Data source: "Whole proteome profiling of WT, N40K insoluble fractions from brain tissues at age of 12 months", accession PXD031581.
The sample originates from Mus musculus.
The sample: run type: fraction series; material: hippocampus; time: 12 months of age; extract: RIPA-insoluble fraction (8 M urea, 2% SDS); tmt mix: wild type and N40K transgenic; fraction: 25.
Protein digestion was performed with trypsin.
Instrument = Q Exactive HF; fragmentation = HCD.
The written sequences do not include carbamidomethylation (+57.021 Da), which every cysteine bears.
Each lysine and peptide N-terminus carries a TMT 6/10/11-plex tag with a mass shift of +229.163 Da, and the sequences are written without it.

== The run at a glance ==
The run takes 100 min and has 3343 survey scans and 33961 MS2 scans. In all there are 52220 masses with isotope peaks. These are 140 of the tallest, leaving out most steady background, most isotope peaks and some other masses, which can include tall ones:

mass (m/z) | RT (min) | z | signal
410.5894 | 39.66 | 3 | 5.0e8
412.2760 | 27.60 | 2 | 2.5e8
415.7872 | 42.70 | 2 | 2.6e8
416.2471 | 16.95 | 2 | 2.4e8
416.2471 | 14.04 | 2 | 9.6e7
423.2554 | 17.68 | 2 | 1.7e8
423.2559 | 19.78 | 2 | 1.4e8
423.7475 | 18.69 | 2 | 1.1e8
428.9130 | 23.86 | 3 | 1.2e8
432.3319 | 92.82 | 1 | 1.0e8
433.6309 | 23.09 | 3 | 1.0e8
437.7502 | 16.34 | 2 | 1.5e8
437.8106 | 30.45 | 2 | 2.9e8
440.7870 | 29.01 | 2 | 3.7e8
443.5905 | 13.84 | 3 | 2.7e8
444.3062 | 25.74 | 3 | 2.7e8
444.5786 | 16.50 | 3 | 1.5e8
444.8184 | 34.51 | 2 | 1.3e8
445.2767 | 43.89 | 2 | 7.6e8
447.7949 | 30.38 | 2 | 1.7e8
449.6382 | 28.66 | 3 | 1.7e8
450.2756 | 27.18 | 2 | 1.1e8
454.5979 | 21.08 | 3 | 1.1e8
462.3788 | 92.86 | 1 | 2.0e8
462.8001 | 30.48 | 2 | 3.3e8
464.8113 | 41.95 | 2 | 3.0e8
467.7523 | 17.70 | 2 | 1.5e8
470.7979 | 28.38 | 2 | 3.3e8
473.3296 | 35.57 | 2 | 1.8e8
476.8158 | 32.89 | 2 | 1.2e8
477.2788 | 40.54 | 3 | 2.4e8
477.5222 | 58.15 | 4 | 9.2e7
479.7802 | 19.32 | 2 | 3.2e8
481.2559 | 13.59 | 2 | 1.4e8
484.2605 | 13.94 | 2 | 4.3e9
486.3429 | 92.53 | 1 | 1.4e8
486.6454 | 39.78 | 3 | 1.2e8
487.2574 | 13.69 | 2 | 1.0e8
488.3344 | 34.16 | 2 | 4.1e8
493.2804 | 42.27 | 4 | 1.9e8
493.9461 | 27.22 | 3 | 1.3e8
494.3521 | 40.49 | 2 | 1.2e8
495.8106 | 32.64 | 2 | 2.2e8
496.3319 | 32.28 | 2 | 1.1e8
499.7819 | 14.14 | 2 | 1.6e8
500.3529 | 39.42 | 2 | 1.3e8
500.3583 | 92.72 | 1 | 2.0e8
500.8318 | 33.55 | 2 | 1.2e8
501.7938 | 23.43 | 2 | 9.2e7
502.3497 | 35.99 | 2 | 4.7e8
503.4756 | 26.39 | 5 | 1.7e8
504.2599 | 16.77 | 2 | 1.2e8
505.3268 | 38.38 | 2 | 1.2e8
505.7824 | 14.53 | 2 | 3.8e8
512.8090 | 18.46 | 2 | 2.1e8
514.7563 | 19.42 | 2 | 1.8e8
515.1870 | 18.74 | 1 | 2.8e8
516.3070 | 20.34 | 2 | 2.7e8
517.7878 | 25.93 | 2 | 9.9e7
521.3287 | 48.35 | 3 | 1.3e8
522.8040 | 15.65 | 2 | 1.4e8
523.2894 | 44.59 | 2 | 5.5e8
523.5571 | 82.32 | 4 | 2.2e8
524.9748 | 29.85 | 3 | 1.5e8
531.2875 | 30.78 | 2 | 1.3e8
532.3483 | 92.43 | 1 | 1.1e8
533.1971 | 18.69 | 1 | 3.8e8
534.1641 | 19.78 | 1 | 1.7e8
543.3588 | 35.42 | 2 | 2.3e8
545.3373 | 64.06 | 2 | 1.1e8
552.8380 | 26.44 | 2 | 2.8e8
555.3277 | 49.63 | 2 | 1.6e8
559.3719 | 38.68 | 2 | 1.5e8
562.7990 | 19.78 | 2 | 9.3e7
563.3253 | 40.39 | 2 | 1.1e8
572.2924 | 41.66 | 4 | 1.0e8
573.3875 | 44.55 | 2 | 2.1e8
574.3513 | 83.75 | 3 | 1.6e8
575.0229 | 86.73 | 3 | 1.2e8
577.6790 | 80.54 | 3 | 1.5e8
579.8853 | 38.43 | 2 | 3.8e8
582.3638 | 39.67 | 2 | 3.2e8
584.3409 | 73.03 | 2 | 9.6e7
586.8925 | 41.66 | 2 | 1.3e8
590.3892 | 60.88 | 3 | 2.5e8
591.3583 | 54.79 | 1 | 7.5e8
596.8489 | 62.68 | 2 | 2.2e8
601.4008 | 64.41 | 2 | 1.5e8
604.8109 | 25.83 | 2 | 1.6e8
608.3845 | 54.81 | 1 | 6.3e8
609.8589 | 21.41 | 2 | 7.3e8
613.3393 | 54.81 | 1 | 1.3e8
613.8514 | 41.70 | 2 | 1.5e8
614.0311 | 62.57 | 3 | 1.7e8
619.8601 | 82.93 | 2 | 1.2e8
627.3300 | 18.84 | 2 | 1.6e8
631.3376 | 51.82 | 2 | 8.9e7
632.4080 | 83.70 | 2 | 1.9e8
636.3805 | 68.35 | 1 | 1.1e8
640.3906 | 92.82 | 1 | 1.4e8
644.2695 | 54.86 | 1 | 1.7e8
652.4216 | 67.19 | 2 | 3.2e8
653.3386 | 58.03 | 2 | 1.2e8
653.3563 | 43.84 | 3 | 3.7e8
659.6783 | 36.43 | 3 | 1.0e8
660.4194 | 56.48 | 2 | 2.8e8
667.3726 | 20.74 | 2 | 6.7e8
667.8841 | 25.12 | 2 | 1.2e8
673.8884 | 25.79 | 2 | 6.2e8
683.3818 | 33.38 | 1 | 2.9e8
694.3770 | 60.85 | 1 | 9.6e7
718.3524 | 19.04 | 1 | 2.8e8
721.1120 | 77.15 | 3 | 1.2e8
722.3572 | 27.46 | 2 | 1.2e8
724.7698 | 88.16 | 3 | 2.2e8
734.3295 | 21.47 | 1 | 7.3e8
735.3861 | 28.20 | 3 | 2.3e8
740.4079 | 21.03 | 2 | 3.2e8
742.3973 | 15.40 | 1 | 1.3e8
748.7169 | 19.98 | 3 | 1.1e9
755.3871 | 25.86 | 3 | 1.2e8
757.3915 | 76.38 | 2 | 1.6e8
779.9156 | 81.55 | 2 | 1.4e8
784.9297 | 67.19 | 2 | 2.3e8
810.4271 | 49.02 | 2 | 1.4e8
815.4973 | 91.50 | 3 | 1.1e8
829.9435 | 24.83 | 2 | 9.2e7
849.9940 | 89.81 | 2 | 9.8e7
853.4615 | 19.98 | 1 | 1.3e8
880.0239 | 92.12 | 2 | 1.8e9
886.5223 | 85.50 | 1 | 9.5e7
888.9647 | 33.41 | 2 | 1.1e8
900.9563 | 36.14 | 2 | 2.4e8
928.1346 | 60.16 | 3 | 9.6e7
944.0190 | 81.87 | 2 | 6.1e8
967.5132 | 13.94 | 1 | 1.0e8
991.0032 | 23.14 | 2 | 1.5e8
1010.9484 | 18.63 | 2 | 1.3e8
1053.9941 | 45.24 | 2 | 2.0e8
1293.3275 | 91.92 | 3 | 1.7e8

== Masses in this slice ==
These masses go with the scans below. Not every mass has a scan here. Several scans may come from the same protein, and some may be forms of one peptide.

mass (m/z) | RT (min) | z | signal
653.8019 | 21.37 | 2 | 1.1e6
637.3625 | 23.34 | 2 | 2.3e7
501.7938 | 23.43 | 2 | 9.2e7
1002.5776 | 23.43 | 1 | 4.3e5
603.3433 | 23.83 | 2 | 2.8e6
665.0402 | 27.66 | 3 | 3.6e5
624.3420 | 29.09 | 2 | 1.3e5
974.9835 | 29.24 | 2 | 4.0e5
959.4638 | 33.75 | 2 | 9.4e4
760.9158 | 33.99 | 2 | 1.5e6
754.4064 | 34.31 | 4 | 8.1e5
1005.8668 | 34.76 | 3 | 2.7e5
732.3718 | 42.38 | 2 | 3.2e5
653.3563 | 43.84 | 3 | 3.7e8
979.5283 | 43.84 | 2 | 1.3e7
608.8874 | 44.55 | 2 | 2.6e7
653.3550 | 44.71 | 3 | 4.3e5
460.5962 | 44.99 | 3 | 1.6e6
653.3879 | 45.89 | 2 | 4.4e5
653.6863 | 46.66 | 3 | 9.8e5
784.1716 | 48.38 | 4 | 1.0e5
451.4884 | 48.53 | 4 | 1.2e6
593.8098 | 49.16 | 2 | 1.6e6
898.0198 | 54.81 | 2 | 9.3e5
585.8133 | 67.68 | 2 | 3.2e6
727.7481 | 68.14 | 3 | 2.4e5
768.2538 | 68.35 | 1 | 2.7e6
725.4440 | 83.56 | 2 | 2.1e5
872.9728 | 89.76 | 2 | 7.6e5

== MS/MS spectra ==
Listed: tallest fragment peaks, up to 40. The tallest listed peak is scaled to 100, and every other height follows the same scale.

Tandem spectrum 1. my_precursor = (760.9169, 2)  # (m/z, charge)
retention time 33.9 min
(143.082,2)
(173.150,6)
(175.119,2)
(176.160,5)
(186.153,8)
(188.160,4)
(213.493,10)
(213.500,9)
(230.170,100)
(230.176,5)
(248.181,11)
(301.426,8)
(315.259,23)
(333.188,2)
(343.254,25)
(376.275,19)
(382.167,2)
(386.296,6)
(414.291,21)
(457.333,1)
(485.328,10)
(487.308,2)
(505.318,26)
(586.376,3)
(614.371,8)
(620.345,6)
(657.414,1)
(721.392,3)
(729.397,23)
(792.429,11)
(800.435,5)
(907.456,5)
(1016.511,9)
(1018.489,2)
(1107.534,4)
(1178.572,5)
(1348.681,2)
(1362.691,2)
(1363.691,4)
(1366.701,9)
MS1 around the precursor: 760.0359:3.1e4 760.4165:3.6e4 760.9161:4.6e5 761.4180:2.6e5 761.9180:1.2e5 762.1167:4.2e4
Candidate: LAAEDATN(deam)EK (very high, 99%)
From: Neurofilament light polypeptide (Nefl, P08551)
Peak labels: 376.275 -> y1, 505.318 -> y2, 620.345 -> y3, 721.392 -> y4, 792.429 -> y5, 907.456 -> y6, 1107.534 -> y8, 1178.572 -> y9, 343.254 -> b1, 414.291 -> b2, 485.328 -> b3, 614.371 -> b4, 729.397 -> b5, 800.435 -> b6, 1016.511 -> b8, 487.308 -> y2-H2O, 1018.489 -> y7-H2O, 315.259 -> a1, 386.296 -> a2, 457.333 -> a3, 586.376 -> a4, 143.082 -> internal-AA, 230.170 -> cleaved tag

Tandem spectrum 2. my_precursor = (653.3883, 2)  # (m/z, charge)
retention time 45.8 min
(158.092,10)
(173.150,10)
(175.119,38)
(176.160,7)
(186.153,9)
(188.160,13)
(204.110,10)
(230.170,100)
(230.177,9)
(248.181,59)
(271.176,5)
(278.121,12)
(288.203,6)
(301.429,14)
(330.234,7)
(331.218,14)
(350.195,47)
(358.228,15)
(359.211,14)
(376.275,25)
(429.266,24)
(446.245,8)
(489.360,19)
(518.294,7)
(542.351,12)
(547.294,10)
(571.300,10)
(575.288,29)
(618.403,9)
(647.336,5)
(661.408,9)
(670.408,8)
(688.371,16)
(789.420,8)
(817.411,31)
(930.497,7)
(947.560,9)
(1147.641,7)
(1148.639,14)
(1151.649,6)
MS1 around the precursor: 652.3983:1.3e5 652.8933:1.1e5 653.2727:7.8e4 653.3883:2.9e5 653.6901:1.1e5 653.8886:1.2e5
Candidate: ESELEIK (very high, 99%)
From: Protocadherin gamma A12 (Pcdhga12, Q91XY7)
Peak labels: 376.275 -> y1, 489.360 -> y2, 618.403 -> y3, 947.560 -> y6, 359.211 -> b1, 446.245 -> b2, 575.288 -> b3, 688.371 -> b4, 817.411 -> b5, 930.497 -> b6, 331.218 -> a1, 547.294 -> a3, 789.420 -> a5, 230.170 -> cleaved tag

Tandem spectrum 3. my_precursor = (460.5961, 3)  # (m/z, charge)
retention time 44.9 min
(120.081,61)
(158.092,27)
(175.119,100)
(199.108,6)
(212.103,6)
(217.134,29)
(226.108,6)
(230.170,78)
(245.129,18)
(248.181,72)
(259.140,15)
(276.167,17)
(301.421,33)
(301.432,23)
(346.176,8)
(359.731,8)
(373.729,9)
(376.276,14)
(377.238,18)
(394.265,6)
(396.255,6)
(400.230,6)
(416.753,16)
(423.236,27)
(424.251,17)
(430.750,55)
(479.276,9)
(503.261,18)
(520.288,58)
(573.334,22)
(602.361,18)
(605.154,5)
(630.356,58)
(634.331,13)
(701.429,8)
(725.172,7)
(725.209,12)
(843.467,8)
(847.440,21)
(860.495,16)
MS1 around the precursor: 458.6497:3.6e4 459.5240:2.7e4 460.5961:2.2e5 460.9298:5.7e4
Candidate: FRGGVNPFTR (very high, 99%)
From: Palmitoyltransferase ZDHHC8 (Zdhhc8, Q5Y5T5)
Peak labels: 175.119 -> y1, 276.167 -> y2, 423.236 -> y3, 520.288 -> y4, 634.331 -> y5, 847.440 -> y8, 377.238 -> b1, 373.729 -> b5 2+, 860.495 -> b6, 430.750 -> b6 2+, 479.276 -> b7 2+, 158.092 -> y1-NH3, 259.140 -> y2-NH3, 503.261 -> y4-NH3, 573.334 -> b3-NH3, 630.356 -> b4-NH3, 843.467 -> b6-NH3, 212.103 -> internal-NP, 217.134 -> internal-PF-CO, 245.129 -> internal-PF, 346.176 -> internal-PFT, 120.081 -> immonium F, 230.170 -> cleaved tag

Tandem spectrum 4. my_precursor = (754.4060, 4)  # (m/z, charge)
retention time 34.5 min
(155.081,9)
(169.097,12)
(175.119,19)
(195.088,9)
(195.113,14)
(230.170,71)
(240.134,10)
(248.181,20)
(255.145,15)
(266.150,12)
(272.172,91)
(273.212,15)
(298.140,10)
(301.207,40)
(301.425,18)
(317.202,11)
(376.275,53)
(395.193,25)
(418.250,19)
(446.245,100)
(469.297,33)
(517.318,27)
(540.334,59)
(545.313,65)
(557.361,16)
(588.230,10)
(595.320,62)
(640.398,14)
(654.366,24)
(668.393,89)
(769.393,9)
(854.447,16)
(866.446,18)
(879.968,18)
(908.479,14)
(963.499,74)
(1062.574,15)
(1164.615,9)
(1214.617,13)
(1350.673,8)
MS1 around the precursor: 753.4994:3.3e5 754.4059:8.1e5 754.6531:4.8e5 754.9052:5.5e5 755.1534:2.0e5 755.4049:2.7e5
Candidate: APAAQPPAEHGPPPPRPAPGPAEPPEPR (high, 90%)
From: Regulating synaptic membrane exocytosis 1 (Rims1, F6VBV0)
Peak labels: 175.119 -> y1, 272.172 -> y2, 595.320 -> y5, 1214.617 -> y12, 879.968 -> y17 2+, 908.479 -> y18 2+, 301.207 -> b1, 469.297 -> b3, 540.334 -> b4, 668.393 -> b5, 1062.574 -> b9, 255.145 -> y2-NH3, 273.212 -> a1, 640.398 -> a5, 155.081 -> internal-GP, 169.097 -> internal-PA, 195.088 -> internal-HG, 195.113 -> internal-PP, 240.134 -> internal-PAA, 266.150 -> internal-PPA, 298.140 -> internal-PAE, 395.193 -> internal-PPAE, 230.170 -> cleaved tag
Further peaks fit a co-eluting peptide: SEVPPDYDK [z=2] - 376.275 -> y1, 446.245 -> b2, 545.313 -> b3, 654.366 -> y3, 769.393 -> y4, 854.447 -> b6, 866.446 -> y5, 963.499 -> y6

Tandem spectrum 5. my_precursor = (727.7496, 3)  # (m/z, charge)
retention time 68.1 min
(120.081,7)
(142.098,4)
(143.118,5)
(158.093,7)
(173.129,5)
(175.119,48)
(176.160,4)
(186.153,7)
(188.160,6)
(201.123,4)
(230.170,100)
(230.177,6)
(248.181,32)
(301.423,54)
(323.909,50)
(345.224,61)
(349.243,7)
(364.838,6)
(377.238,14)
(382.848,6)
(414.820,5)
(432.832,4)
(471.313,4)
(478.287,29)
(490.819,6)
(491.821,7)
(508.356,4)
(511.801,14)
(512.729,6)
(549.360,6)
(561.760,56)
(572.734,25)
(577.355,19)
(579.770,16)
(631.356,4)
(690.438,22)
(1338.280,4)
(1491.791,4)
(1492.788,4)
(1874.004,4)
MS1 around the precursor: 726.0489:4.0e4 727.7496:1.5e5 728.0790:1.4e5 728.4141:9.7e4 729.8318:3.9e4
Candidate: FTVLTESAAKNTDAVR (high, 90%)
From: Neurofilament light polypeptide (Nefl, P08551)
Peak labels: 175.119 -> y1, 345.224 -> y3, 631.356 -> y10 2+, 1491.791 -> y12, 377.238 -> b1, 478.287 -> b2, 577.355 -> b3, 690.438 -> b4, 158.093 -> y1-NH3, 349.243 -> a1, 549.360 -> a3, 120.081 -> immonium F, 230.170 -> cleaved tag, 1492.788 -> y12 isotope

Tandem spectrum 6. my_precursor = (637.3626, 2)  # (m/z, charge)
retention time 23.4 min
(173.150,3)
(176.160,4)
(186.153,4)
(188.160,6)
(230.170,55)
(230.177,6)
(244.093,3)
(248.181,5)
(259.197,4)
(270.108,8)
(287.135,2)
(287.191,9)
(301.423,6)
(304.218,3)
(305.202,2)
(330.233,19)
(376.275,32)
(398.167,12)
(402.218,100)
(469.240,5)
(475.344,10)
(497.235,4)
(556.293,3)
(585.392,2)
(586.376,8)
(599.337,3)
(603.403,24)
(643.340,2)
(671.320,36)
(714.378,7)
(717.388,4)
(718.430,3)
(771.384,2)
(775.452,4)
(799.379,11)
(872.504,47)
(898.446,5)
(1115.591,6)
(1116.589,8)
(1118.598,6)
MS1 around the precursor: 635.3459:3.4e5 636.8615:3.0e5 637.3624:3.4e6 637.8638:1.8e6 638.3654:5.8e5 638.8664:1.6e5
Candidate: GDPGDQVK (very high, 99%)
From: Constitutive coactivator of PPAR-gamma-like protein 1 (FAM120A, Q6A0A9)
Peak labels: 376.275 -> y1, 475.344 -> y2, 603.403 -> y3, 718.430 -> y4, 775.452 -> y5, 872.504 -> y6, 287.191 -> b1, 402.218 -> b2, 556.293 -> b4, 671.320 -> b5, 799.379 -> b6, 898.446 -> b7, 585.392 -> y3-H2O, 586.376 -> y3-NH3, 259.197 -> a1, 771.384 -> a6, 244.093 -> internal-DQ, 270.108 -> internal-DPG, 398.167 -> internal-PGDQ, 497.235 -> internal-PGDQV, 230.170 -> cleaved tag

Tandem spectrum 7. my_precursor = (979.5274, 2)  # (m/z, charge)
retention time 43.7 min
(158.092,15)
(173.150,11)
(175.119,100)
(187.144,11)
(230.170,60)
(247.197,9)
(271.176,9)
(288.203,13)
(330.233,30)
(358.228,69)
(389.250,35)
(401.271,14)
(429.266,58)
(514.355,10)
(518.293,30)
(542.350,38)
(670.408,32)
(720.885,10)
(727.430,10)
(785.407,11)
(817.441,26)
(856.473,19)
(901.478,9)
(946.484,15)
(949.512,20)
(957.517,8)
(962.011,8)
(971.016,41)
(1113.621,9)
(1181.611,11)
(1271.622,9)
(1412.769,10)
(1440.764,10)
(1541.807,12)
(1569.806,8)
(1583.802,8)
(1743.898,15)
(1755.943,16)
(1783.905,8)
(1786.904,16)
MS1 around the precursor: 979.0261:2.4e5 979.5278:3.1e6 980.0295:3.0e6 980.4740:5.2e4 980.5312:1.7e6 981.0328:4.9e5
Candidate: QALQGEREGLEETLR (very high, 99%)
From: Neurofilament light polypeptide (Nefl, P08551)
Peak labels: 175.119 -> y1, 288.203 -> y2, 389.250 -> y3, 518.293 -> y4, 817.441 -> y7, 946.484 -> y8, 358.228 -> b1, 429.266 -> b2, 542.350 -> b3, 670.408 -> b4, 727.430 -> b5, 856.473 -> b6, 1440.764 -> b11, 720.885 -> b11 2+, 1569.806 -> b12, 785.407 -> b12 2+, 158.092 -> y1-NH3, 271.176 -> y2-NH3, 1271.622 -> y11-NH3, 1583.802 -> y14-NH3, 1181.611 -> b9-NH3, 330.233 -> a1, 401.271 -> a2, 514.355 -> a3, 1412.769 -> a11, 1541.807 -> a12, 971.016 -> parent-NH3 2+, 230.170 -> cleaved tag

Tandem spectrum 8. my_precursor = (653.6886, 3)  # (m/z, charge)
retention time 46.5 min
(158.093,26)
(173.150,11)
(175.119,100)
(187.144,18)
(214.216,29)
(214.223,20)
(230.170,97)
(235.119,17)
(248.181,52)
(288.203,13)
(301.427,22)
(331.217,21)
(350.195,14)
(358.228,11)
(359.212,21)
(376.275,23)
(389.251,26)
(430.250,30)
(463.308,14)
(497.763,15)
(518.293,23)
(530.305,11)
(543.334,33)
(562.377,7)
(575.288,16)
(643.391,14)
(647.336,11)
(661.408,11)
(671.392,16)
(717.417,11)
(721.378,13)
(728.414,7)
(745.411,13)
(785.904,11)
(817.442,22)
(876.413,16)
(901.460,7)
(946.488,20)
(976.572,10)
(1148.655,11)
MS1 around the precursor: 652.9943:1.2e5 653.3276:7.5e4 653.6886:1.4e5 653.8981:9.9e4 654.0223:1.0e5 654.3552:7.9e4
Against scan 7, this peptide measures about 1.00 Da heavier. The peaks in common include scan 7's y1, y2, y3, y4, y7 and y8. Moved by the same mass, divided by the ion's charge: scan 7's b11 2+ to 721.378, b12 2+ to 785.904.
Candidate: Q(deam)ALQGEREGLEETLR (high, 90%)
From: Neurofilament light polypeptide (Nefl, P08551)
Peak labels: 175.119 -> y1, 288.203 -> y2, 389.251 -> y3, 518.293 -> y4, 647.336 -> y5, 817.442 -> y7, 946.488 -> y8, 359.212 -> b1, 430.250 -> b2, 543.334 -> b3, 671.392 -> b4, 728.414 -> b5, 721.378 -> b11 2+, 785.904 -> b12 2+, 158.093 -> y1-NH3, 331.217 -> a1, 230.170 -> cleaved tag

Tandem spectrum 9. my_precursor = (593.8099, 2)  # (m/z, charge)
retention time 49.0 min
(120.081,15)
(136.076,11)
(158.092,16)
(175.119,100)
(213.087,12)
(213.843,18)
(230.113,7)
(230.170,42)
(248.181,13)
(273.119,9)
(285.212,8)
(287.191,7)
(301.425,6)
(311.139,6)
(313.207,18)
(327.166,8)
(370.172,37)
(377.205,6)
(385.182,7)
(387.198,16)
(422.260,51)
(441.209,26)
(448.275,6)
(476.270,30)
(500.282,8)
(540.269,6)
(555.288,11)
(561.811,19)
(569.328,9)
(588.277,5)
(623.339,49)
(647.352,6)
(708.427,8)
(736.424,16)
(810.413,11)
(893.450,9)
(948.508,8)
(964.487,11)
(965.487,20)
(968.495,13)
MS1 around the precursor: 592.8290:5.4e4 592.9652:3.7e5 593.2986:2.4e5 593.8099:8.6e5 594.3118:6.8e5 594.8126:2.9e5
Candidate: M(ox)YFLPDR (very high, 99%)
From: Regulating synaptic membrane exocytosis 1 (Rims1, F6VBV0)
Peak labels: 175.119 -> y1, 387.198 -> y3, 500.282 -> y4, 647.352 -> y5, 810.413 -> y6, 377.205 -> b1, 540.269 -> b2, 158.092 -> y1-NH3, 273.119 -> y2-NH3, 370.172 -> y3-NH3, 476.270 -> b2-CH4SO, 623.339 -> b3-CH4SO, 736.424 -> b4-CH4SO, 948.508 -> b6-CH4SO, 561.811 -> parent-CH4SO 2+, 120.081 -> immonium F, 136.076 -> immonium Y, 230.170 -> cleaved tag

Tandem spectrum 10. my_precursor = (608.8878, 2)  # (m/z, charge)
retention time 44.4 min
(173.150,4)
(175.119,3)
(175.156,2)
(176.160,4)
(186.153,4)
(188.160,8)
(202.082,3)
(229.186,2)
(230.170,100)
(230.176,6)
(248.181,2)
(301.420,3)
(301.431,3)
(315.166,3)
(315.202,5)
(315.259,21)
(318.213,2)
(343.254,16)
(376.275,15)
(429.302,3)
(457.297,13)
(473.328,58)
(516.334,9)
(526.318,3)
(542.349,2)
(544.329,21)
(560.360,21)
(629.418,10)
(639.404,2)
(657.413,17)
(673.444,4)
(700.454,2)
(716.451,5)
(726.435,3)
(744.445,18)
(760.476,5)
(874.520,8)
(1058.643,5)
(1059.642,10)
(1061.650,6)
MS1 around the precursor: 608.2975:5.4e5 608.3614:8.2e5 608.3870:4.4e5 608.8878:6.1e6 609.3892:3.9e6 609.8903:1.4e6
Candidate: INSLSPK (very high, 99%)
From: Leucine-rich glioma-inactivated protein 1 (Lgi1, Q9JIA1)
Peak labels: 376.275 -> y1, 473.328 -> y2, 560.360 -> y3, 673.444 -> y4, 760.476 -> y5, 874.520 -> y6, 343.254 -> b1, 457.297 -> b2, 544.329 -> b3, 657.413 -> b4, 744.445 -> b5, 542.349 -> y3-H2O, 526.318 -> b3-H2O, 639.404 -> b4-H2O, 726.435 -> b5-H2O, 315.259 -> a1, 429.302 -> a2, 516.334 -> a3, 629.418 -> a4, 716.451 -> a5, 202.082 -> internal-NS, 315.166 -> internal-NSL, 230.170 -> cleaved tag

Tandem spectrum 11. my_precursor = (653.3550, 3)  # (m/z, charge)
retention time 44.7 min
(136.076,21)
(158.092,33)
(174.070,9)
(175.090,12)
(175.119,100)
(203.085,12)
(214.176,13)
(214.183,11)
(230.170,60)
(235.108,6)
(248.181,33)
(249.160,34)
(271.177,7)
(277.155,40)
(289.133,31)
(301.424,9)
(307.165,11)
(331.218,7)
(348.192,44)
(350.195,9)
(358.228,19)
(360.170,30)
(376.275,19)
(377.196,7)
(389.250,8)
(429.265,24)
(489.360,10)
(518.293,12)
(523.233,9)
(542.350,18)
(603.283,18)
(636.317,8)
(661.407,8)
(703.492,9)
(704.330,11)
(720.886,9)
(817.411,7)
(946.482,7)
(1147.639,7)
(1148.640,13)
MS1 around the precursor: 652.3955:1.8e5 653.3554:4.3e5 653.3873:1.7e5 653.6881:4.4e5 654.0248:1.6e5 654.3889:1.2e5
The same neutral mass as scan 7, at another charge. Recurring here: that scan's b1, b2, b3, b11 2+, y1, y3, y4 and y8.
Candidate: QALQGEREGLEETLR (very high, 99%)
From: Neurofilament light polypeptide (Nefl, P08551)
Peak labels: 175.119 -> y1, 389.250 -> y3, 518.293 -> y4, 946.482 -> y8, 358.228 -> b1, 429.265 -> b2, 542.350 -> b3, 720.886 -> b11 2+, 158.092 -> y1-NH3, 271.177 -> y2-NH3, 636.317 -> y11-NH3 2+, 230.170 -> cleaved tag

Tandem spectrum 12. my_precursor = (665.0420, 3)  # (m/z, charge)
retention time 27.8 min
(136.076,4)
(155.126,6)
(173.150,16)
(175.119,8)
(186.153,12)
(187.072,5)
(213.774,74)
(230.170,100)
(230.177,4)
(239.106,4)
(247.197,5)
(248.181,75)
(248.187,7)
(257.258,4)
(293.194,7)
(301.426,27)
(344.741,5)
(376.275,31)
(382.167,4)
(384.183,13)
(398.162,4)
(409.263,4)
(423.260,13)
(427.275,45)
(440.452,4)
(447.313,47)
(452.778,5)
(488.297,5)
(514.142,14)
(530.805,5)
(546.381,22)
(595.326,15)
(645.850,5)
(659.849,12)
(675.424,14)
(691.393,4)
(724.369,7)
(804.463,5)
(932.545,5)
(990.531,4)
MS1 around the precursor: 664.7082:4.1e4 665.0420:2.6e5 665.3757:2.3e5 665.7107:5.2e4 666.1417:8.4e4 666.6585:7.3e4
Candidate: KEESAGEEQ(deam)VAK (very high, 99%)
From: Neurofilament light polypeptide (Nefl, P08551)
Peak labels: 376.275 -> y1, 447.313 -> y2, 546.381 -> y3, 675.424 -> y4, 804.463 -> y5, 990.531 -> y7, 423.260 -> b3 2+, 932.545 -> b4, 530.805 -> b6 2+, 595.326 -> b7 2+, 659.849 -> b8 2+, 724.369 -> b9 2+, 230.170 -> cleaved tag

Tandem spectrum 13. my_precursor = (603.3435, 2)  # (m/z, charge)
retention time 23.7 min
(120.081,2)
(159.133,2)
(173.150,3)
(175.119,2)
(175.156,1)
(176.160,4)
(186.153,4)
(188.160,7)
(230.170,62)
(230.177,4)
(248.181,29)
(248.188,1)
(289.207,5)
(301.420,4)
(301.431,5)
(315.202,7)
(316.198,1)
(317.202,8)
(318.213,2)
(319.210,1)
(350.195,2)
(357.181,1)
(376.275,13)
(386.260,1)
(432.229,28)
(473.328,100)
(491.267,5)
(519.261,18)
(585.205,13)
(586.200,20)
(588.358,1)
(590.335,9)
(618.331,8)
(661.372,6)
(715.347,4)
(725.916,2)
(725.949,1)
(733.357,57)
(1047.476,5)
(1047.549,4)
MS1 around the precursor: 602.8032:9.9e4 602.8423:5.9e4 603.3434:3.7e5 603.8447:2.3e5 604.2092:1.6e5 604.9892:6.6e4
Candidate: SDSVDPK (very high, 99%)
From: GRB2-associated and regulator of MAPK protein (Garem1, Q3UFT3)
Peak labels: 376.275 -> y1, 473.328 -> y2, 588.358 -> y3, 317.202 -> b1, 432.229 -> b2, 519.261 -> b3, 618.331 -> b4, 733.357 -> b5, 715.347 -> b5-H2O, 289.207 -> a1, 491.267 -> a3, 590.335 -> a4, 230.170 -> cleaved tag

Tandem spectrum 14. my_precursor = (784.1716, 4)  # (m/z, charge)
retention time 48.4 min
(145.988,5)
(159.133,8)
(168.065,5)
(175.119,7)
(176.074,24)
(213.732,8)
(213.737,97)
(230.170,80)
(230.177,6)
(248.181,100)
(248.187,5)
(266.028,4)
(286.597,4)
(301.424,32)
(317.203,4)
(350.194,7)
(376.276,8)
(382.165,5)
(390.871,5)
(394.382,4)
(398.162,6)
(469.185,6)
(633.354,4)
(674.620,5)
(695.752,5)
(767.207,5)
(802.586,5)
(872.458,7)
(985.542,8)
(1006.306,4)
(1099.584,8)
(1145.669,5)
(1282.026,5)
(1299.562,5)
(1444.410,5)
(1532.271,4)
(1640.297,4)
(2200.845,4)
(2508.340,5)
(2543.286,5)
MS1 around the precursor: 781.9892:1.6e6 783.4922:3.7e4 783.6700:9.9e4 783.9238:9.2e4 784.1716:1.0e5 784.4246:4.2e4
Candidate: no confident match

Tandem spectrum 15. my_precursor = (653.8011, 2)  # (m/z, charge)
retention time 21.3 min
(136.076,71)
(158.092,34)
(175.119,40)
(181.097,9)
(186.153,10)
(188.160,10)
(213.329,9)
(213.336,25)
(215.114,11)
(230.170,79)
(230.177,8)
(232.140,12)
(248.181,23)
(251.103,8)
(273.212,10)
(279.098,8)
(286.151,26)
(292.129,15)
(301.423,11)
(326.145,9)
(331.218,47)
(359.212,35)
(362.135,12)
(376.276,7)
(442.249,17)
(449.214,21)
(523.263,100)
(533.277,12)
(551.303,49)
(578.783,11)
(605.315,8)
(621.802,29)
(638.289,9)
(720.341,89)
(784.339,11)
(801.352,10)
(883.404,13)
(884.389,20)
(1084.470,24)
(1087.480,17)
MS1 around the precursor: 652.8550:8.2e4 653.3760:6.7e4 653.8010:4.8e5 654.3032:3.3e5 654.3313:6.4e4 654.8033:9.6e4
Candidate: EM(ox)YDYQGR (very high, 99%)
From: Pre-mRNA-processing factor 17 (Cdc40, Q9DC48)
Peak labels: 175.119 -> y1, 232.140 -> y2, 523.263 -> y4, 638.289 -> y5, 801.352 -> y6, 359.212 -> b1, 784.339 -> b4, 158.092 -> y1-NH3, 215.114 -> y2-NH3, 884.389 -> y7-CH4SO, 442.249 -> b2-CH4SO, 605.315 -> b3-CH4SO, 720.341 -> b4-CH4SO, 883.404 -> b5-CH4SO, 331.218 -> a1, 621.802 -> parent-CH4SO 2+, 136.076 -> immonium Y, 230.170 -> cleaved tag

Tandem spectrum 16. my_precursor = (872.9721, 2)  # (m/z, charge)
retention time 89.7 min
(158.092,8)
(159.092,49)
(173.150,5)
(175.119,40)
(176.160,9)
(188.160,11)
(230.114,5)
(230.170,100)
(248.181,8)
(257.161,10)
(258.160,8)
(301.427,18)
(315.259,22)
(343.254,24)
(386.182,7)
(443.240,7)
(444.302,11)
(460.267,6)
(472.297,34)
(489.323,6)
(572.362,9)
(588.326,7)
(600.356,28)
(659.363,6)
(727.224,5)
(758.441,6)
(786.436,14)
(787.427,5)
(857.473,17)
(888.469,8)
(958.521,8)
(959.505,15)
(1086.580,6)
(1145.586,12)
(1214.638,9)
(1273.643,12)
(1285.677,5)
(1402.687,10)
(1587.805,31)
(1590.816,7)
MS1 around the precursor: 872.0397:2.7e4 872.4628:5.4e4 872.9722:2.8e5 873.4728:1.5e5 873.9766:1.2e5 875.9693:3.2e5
Candidate: LEQWATQAGAWVR (very high, 99%)
From: Epidermal growth factor-like protein 8 (Egfl8, Q6GUQ1)
Peak labels: 175.119 -> y1, 460.267 -> y3, 588.326 -> y5, 659.363 -> y6, 787.427 -> y7, 888.469 -> y8, 959.505 -> y9, 1145.586 -> y10, 1273.643 -> y11, 1402.687 -> y12, 343.254 -> b1, 472.297 -> b2, 600.356 -> b3, 786.436 -> b4, 857.473 -> b5, 958.521 -> b6, 1086.580 -> b7, 1214.638 -> b9, 1285.677 -> b10, 158.092 -> y1-NH3, 257.161 -> y2-NH3, 443.240 -> y3-NH3, 315.259 -> a1, 444.302 -> a2, 572.362 -> a3, 758.441 -> a4, 230.114 -> internal-TQ, 386.182 -> internal-QWA, 159.092 -> immonium W, 230.170 -> cleaved tag

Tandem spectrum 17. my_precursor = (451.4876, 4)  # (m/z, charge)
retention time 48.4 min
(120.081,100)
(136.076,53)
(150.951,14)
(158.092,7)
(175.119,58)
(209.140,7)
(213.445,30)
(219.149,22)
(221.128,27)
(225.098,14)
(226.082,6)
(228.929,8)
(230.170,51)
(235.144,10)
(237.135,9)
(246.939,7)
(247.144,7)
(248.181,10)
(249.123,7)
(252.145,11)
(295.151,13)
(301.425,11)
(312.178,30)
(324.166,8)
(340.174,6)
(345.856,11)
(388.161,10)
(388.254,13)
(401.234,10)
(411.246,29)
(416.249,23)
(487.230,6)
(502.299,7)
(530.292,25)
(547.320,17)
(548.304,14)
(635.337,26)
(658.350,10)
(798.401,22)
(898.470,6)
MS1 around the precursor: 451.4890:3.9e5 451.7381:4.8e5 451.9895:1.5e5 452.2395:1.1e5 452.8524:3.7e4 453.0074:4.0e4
Candidate: WNQTFVYSHVHR (very high, 99%)
From: Regulating synaptic membrane exocytosis 1 (Rims1, F6VBV0)
Peak labels: 175.119 -> y1, 312.178 -> y2, 411.246 -> y3, 548.304 -> y4, 635.337 -> y5, 798.401 -> y6, 416.249 -> b1, 530.292 -> b2, 658.350 -> b3, 158.092 -> y1-NH3, 295.151 -> y2-NH3, 388.254 -> a1, 502.299 -> a2, 209.140 -> internal-HV-CO, 219.149 -> internal-FV-CO, 221.128 -> internal-TF-CO, 225.098 -> internal-SH, 237.135 -> internal-HV, 247.144 -> internal-FV, 249.123 -> internal-TF, 324.166 -> internal-SHV, 388.161 -> internal-YSH, 487.230 -> internal-VYSH, 120.081 -> immonium F, 136.076 -> immonium Y, 230.170 -> cleaved tag

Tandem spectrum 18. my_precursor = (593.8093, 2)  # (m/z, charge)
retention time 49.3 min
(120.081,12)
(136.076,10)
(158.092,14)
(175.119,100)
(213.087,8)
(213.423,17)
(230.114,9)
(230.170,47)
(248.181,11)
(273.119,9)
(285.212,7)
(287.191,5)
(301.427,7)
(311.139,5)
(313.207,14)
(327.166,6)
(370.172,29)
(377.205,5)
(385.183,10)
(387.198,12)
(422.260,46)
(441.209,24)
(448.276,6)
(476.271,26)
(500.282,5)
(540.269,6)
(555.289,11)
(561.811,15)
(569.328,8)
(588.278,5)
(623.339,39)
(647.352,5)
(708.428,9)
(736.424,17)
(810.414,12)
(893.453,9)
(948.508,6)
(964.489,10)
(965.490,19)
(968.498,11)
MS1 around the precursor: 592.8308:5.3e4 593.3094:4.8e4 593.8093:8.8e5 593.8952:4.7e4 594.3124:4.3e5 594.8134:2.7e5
Same precursor as scan 9 and at about the same time. Shared peaks include scan 9's b1, b2, y1, y3, y4, y5 and y6.
Candidate: M(ox)YFLPDR (very high, 99%)
From: Regulating synaptic membrane exocytosis 1 (Rims1, F6VBV0)
Peak labels: 175.119 -> y1, 387.198 -> y3, 500.282 -> y4, 647.352 -> y5, 810.414 -> y6, 377.205 -> b1, 540.269 -> b2, 158.092 -> y1-NH3, 273.119 -> y2-NH3, 370.172 -> y3-NH3, 476.271 -> b2-CH4SO, 623.339 -> b3-CH4SO, 736.424 -> b4-CH4SO, 948.508 -> b6-CH4SO, 561.811 -> parent-CH4SO 2+, 120.081 -> immonium F, 136.076 -> immonium Y, 230.170 -> cleaved tag

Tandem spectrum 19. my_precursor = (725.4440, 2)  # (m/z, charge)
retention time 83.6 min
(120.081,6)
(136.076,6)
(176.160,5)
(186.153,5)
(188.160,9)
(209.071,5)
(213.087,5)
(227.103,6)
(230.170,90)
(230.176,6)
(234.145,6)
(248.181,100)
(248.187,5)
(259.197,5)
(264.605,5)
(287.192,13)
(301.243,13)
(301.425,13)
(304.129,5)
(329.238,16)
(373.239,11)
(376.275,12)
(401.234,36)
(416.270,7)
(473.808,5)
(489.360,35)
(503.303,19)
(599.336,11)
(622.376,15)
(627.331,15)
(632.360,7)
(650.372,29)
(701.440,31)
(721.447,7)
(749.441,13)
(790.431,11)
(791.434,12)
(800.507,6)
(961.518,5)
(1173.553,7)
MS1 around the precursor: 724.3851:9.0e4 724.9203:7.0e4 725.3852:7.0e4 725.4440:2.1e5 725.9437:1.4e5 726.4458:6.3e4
Candidate: VSSFVPDLK (very high, 99%)
From: Telomerase-binding protein EST1A (Smg6, P61406)
Peak labels: 376.275 -> y1, 489.360 -> y2, 701.440 -> y4, 800.507 -> y5, 329.238 -> b1, 416.270 -> b2, 503.303 -> b3, 650.372 -> b4, 749.441 -> b5, 961.518 -> b7, 632.360 -> b4-H2O, 301.243 -> a1, 622.376 -> a4, 721.447 -> a5, 120.081 -> immonium F, 230.170 -> cleaved tag

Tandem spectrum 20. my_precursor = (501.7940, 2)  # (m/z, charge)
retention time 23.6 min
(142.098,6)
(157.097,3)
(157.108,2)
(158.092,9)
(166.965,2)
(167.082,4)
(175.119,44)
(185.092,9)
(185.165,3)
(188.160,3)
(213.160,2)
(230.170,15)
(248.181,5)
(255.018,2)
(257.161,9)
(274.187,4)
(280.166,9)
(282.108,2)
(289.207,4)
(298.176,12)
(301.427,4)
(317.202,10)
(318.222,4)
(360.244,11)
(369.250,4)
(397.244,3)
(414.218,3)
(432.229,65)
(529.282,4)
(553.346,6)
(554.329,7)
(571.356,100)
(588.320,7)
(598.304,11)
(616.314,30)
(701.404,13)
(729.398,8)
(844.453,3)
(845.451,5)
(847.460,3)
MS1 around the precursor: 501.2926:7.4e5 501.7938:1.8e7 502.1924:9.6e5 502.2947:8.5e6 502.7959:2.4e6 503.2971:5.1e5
Candidate: SDPSIVR (very high, 99%)
From: Hippocalcin-like protein 1 (Hpcal1, P62748) (or a close relative)
Peak labels: 175.119 -> y1, 274.187 -> y2, 571.356 -> y5, 317.202 -> b1, 432.229 -> b2, 529.282 -> b3, 616.314 -> b4, 729.398 -> b5, 157.108 -> y1-H2O, 158.092 -> y1-NH3, 257.161 -> y2-NH3, 553.346 -> y5-H2O, 554.329 -> y5-NH3, 414.218 -> b2-H2O, 598.304 -> b4-H2O, 289.207 -> a1, 588.320 -> a4, 701.404 -> a5, 157.097 -> internal-PS-CO, 167.082 -> internal-PS-H2O, 185.092 -> internal-PS, 185.165 -> internal-IV-CO, 213.160 -> internal-IV, 280.166 -> internal-PSI-H2O, 298.176 -> internal-PSI, 397.244 -> internal-PSIV, 230.170 -> cleaved tag

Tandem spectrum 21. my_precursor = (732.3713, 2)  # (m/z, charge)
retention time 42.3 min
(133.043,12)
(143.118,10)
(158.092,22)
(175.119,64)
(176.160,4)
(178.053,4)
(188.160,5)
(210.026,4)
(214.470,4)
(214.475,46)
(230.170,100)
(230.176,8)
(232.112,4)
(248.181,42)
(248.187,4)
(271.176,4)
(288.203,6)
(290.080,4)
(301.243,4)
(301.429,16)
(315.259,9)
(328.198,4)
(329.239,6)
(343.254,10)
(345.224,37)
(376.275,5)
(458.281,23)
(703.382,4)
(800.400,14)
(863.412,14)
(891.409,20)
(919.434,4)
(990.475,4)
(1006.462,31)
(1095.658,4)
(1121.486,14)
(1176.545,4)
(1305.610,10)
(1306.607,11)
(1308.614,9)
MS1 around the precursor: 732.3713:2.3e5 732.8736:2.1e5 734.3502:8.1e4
Candidate: LDSGECVEGLR (very high, 99%)
From: GRB2-associated and regulator of MAPK protein (Garem1, Q3UFT3)
Peak labels: 175.119 -> y1, 288.203 -> y2, 345.224 -> y3, 919.434 -> y8, 1006.462 -> y9, 1121.486 -> y10, 343.254 -> b1, 458.281 -> b2, 891.409 -> b6, 990.475 -> b7, 1176.545 -> b9, 158.092 -> y1-NH3, 271.176 -> y2-NH3, 328.198 -> y3-NH3, 315.259 -> a1, 863.412 -> a6, 290.080 -> internal-EC, 133.043 -> immonium C(cam), 230.170 -> cleaved tag

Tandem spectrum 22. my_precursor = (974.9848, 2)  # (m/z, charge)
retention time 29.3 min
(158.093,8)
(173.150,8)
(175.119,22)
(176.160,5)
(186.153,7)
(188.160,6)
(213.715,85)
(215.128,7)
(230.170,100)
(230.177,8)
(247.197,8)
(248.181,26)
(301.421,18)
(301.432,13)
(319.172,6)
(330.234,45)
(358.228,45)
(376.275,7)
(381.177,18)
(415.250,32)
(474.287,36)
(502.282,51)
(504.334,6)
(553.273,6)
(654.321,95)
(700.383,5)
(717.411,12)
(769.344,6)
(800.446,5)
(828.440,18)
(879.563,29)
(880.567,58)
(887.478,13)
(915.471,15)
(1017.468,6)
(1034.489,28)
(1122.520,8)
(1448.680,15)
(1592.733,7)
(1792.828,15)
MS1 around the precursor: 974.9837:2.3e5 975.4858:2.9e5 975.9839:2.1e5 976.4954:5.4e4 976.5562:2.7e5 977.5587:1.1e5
Candidate: QGSPTQSPPADTSFGSR (very high, 99%)
From: Regulating synaptic membrane exocytosis 1 (Rims1, F6VBV0)
Peak labels: 175.119 -> y1, 319.172 -> y3, 553.273 -> y5, 654.321 -> y6, 769.344 -> y7, 1034.489 -> y10, 358.228 -> b1, 415.250 -> b2, 502.282 -> b3, 700.383 -> b5, 828.440 -> b6, 915.471 -> b7, 158.093 -> y1-NH3, 1017.468 -> y10-NH3, 330.234 -> a1, 474.287 -> a3, 800.446 -> a6, 887.478 -> a7, 381.177 -> internal-PPAD, 230.170 -> cleaved tag

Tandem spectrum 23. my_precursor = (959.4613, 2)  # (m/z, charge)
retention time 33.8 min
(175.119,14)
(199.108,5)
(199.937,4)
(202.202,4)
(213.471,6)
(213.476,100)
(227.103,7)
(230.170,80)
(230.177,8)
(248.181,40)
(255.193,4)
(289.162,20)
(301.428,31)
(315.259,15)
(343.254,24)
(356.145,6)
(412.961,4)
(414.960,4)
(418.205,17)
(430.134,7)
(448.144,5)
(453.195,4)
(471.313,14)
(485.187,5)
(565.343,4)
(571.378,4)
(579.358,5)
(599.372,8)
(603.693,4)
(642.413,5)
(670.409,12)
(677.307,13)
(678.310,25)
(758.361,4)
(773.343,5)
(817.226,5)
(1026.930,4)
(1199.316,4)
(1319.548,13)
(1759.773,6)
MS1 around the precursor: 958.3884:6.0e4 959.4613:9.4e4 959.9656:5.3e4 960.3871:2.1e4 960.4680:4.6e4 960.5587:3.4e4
Candidate: IQQAVESCPEEEGGR (very high, 99%)
From: Rho guanine nucleotide exchange factor 28 (Arhgef28, P97433)
Peak labels: 175.119 -> y1, 289.162 -> y3, 418.205 -> y4, 773.343 -> y7, 1319.548 -> y12, 343.254 -> b1, 471.313 -> b2, 599.372 -> b3, 670.409 -> b4, 315.259 -> a1, 571.378 -> a3, 642.413 -> a4, 356.145 -> internal-PEE, 485.187 -> internal-PEEE, 230.170 -> cleaved tag

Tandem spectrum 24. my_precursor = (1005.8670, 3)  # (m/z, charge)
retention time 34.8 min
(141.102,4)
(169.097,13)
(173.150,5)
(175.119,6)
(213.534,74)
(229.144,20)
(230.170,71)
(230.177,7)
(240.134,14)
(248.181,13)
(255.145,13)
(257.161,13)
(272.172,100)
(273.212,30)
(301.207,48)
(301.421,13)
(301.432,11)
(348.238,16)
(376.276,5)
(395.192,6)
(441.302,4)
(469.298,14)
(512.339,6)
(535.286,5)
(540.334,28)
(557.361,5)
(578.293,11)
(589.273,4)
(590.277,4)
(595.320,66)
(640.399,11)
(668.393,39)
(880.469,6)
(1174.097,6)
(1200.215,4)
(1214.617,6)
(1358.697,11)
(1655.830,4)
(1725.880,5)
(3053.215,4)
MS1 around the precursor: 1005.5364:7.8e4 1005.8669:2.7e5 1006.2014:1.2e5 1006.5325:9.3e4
Candidate: APAAQPPAEHGPPPPRPAPGPAEPPEPR with an M+1 precursor (high, 90%)
From: Regulating synaptic membrane exocytosis 1 (Rims1, F6VBV0)
Peak labels: 175.119 -> y1, 272.172 -> y2, 595.320 -> y5, 1214.617 -> y12, 1174.097 -> y23 2+, 301.207 -> b1, 469.298 -> b3, 540.334 -> b4, 668.393 -> b5, 255.145 -> y2-NH3, 578.293 -> y5-NH3, 273.212 -> a1, 441.302 -> a3, 512.339 -> a4, 640.399 -> a5, 141.102 -> internal-PA-CO, 169.097 -> internal-PA, 240.134 -> internal-PAA, 395.192 -> internal-PPAE, 589.273 -> internal-PPAEHG, 230.170 -> cleaved tag, 590.277 -> internal-PPAEHG isotope

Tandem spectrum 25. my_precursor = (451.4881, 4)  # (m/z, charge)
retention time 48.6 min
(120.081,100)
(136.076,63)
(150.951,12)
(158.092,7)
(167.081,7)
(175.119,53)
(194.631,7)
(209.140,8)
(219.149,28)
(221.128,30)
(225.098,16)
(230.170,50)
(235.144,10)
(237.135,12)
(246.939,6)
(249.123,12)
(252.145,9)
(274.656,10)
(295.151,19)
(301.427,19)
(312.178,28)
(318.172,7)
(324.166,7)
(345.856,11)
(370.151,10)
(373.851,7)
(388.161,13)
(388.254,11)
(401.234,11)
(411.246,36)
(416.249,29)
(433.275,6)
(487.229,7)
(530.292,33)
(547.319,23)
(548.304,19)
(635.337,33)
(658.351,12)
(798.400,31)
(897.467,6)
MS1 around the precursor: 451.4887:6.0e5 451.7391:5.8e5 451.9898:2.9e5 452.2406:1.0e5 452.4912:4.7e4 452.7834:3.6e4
The same precursor as scan 17 and at about the same time. Shared peaks include that scan's b2, b3, y1, y2, y3, y4, y5 and y6.
Candidate: WNQTFVYSHVHR (very high, 99%)
From: Regulating synaptic membrane exocytosis 1 (Rims1, F6VBV0)
Peak labels: 175.119 -> y1, 312.178 -> y2, 411.246 -> y3, 548.304 -> y4, 274.656 -> y4 2+, 635.337 -> y5, 318.172 -> y5 2+, 798.400 -> y6, 897.467 -> y7, 416.249 -> b1, 530.292 -> b2, 658.351 -> b3, 158.092 -> y1-NH3, 295.151 -> y2-NH3, 388.254 -> a1, 209.140 -> internal-HV-CO, 221.128 -> internal-TF-CO, 225.098 -> internal-SH, 237.135 -> internal-HV, 249.123 -> internal-TF, 324.166 -> internal-SHV, 370.151 -> internal-YSH-H2O, 388.161 -> internal-YSH, 487.229 -> internal-VYSH, 120.081 -> immonium F, 136.076 -> immonium Y, 230.170 -> cleaved tag

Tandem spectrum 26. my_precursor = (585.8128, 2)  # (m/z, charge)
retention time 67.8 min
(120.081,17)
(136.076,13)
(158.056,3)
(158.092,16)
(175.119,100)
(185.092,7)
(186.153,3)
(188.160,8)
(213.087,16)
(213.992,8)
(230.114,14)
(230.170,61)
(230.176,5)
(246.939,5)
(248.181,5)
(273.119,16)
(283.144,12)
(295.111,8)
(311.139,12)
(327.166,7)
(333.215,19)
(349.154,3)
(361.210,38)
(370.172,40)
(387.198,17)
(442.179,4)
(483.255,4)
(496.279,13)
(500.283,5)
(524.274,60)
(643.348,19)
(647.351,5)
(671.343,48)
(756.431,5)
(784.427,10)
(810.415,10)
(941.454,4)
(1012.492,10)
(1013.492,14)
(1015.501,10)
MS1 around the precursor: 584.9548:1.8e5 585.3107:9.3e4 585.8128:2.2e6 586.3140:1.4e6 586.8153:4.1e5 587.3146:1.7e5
Against scan 18, this peptide measures about 15.99 Da lighter. The peaks in common include scan 18's y1, y3, y4, y5 and y6. Moved by the same mass: scan 18's b1 to 361.210, b2 to 524.274.
Candidate: MYFLPDR (very high, 99%)
From: Regulating synaptic membrane exocytosis 1 (Rims1, F6VBV0)
Peak labels: 175.119 -> y1, 387.198 -> y3, 500.283 -> y4, 647.351 -> y5, 810.415 -> y6, 361.210 -> b1, 524.274 -> b2, 671.343 -> b3, 784.427 -> b4, 158.092 -> y1-NH3, 273.119 -> y2-NH3, 370.172 -> y3-NH3, 483.255 -> y4-NH3, 333.215 -> a1, 496.279 -> a2, 643.348 -> a3, 756.431 -> a4, 185.092 -> internal-PD-CO, 213.087 -> internal-PD, 283.144 -> internal-YF-CO, 311.139 -> internal-YF, 120.081 -> immonium F, 136.076 -> immonium Y, 230.170 -> cleaved tag

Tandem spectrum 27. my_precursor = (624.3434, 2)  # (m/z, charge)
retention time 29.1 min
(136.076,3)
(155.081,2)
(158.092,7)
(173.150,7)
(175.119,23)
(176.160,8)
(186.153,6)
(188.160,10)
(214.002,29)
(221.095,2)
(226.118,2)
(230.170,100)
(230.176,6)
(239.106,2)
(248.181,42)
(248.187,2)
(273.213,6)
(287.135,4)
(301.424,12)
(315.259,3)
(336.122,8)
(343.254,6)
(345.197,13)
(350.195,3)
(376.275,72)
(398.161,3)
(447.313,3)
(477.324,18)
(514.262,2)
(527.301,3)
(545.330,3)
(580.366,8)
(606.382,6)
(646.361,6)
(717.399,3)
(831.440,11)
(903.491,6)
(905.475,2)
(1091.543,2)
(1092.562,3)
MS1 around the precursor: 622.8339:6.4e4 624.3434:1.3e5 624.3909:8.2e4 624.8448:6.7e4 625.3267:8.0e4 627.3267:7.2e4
Candidate: DVTTANLER (very high, 99%)
From: Rap guanine nucleotide exchange factor 3 (Rapgef3, Q8VCC8)
Peak labels: 175.119 -> y1, 903.491 -> y8, 345.197 -> b1, 646.361 -> b4, 717.399 -> b5, 831.440 -> b6, 158.092 -> y1-NH3, 287.135 -> y2-NH3, 514.262 -> y4-NH3, 527.301 -> b3-H2O, 230.170 -> cleaved tag

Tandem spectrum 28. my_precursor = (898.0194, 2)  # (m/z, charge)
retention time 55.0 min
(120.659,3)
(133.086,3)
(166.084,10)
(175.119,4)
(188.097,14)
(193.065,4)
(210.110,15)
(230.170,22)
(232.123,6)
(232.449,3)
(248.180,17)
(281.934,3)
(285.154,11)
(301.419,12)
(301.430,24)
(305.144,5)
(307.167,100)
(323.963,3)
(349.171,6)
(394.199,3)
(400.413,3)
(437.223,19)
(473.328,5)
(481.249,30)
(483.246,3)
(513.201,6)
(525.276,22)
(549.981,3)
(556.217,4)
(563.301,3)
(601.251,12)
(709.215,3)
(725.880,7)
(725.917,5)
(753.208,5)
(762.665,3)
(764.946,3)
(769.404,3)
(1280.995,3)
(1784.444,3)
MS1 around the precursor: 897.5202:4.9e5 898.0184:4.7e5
Candidate: no peptide assigned

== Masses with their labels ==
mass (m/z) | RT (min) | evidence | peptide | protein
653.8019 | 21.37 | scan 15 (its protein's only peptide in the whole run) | EM(ox)YDYQGR | Cdc40 (rests on one peptide)
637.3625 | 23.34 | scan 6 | GDPGDQVK | FAM120A
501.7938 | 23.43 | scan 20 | SDPSIVR | Hpcal1 (or a close relative)
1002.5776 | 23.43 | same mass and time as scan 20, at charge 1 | SDPSIVR | Hpcal1 (or a close relative)
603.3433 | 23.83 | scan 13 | SDSVDPK | Garem1
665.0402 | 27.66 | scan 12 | KEESAGEEQ(deam)VAK | Nefl
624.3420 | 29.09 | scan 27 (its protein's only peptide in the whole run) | DVTTANLER | Rapgef3 (rests on one peptide)
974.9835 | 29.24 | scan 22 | QGSPTQSPPADTSFGSR | Rims1
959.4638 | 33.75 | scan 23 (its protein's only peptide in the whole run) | IQQAVESCPEEEGGR | Arhgef28 (rests on one peptide)
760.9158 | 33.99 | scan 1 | LAAEDATN(deam)EK | Nefl
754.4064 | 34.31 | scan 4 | APAAQPPAEHGPPPPRPAPGPAEPPEPR | Rims1
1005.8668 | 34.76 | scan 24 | APAAQPPAEHGPPPPRPAPGPAEPPEPR with an M+1 precursor | Rims1
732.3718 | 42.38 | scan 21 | LDSGECVEGLR | Garem1
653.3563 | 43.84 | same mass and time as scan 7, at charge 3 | QALQGEREGLEETLR | Nefl
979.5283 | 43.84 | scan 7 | QALQGEREGLEETLR | Nefl
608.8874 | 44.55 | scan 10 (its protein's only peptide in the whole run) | INSLSPK | Lgi1 (rests on one peptide)
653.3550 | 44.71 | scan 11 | QALQGEREGLEETLR | Nefl
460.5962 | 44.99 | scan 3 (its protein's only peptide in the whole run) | FRGGVNPFTR | Zdhhc8 (rests on one peptide)
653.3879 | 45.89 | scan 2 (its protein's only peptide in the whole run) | ESELEIK | Pcdhga12 (rests on one peptide)
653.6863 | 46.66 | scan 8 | Q(deam)ALQGEREGLEETLR | Nefl
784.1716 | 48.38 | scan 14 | unknown | -
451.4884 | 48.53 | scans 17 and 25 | WNQTFVYSHVHR | Rims1
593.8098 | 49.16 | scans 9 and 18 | M(ox)YFLPDR | Rims1
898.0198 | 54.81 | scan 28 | unknown | -
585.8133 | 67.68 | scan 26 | MYFLPDR | Rims1
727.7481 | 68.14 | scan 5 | FTVLTESAAKNTDAVR | Nefl
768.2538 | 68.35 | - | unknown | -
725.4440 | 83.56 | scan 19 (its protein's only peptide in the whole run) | VSSFVPDLK | Smg6 (rests on one peptide)
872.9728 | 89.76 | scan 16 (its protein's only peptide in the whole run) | LEQWATQAGAWVR | Egfl8 (rests on one peptide)

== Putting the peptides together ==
- Scans 1, 5, 7, 8, 11 and 12: 4 peptides of Neurofilament light polypeptide (Nefl, P08551). These scans cover residues 148-172, 285-300 and 529-540 of its 543 residues.
- Scans 4, 9, 17, 18, 22, 24, 25 and 26: 4 peptides of Regulating synaptic membrane exocytosis 1 (Rims1, F6VBV0). These scans cover residues 452-479, 797-803, 822-833 and 1224-1240 of its 1666 residues.
- Scans 13 and 21: 2 peptides of GRB2-associated and regulator of MAPK protein (Garem1, Q3UFT3). These scans cover residues 38-48 and 602-608 of its 876 residues.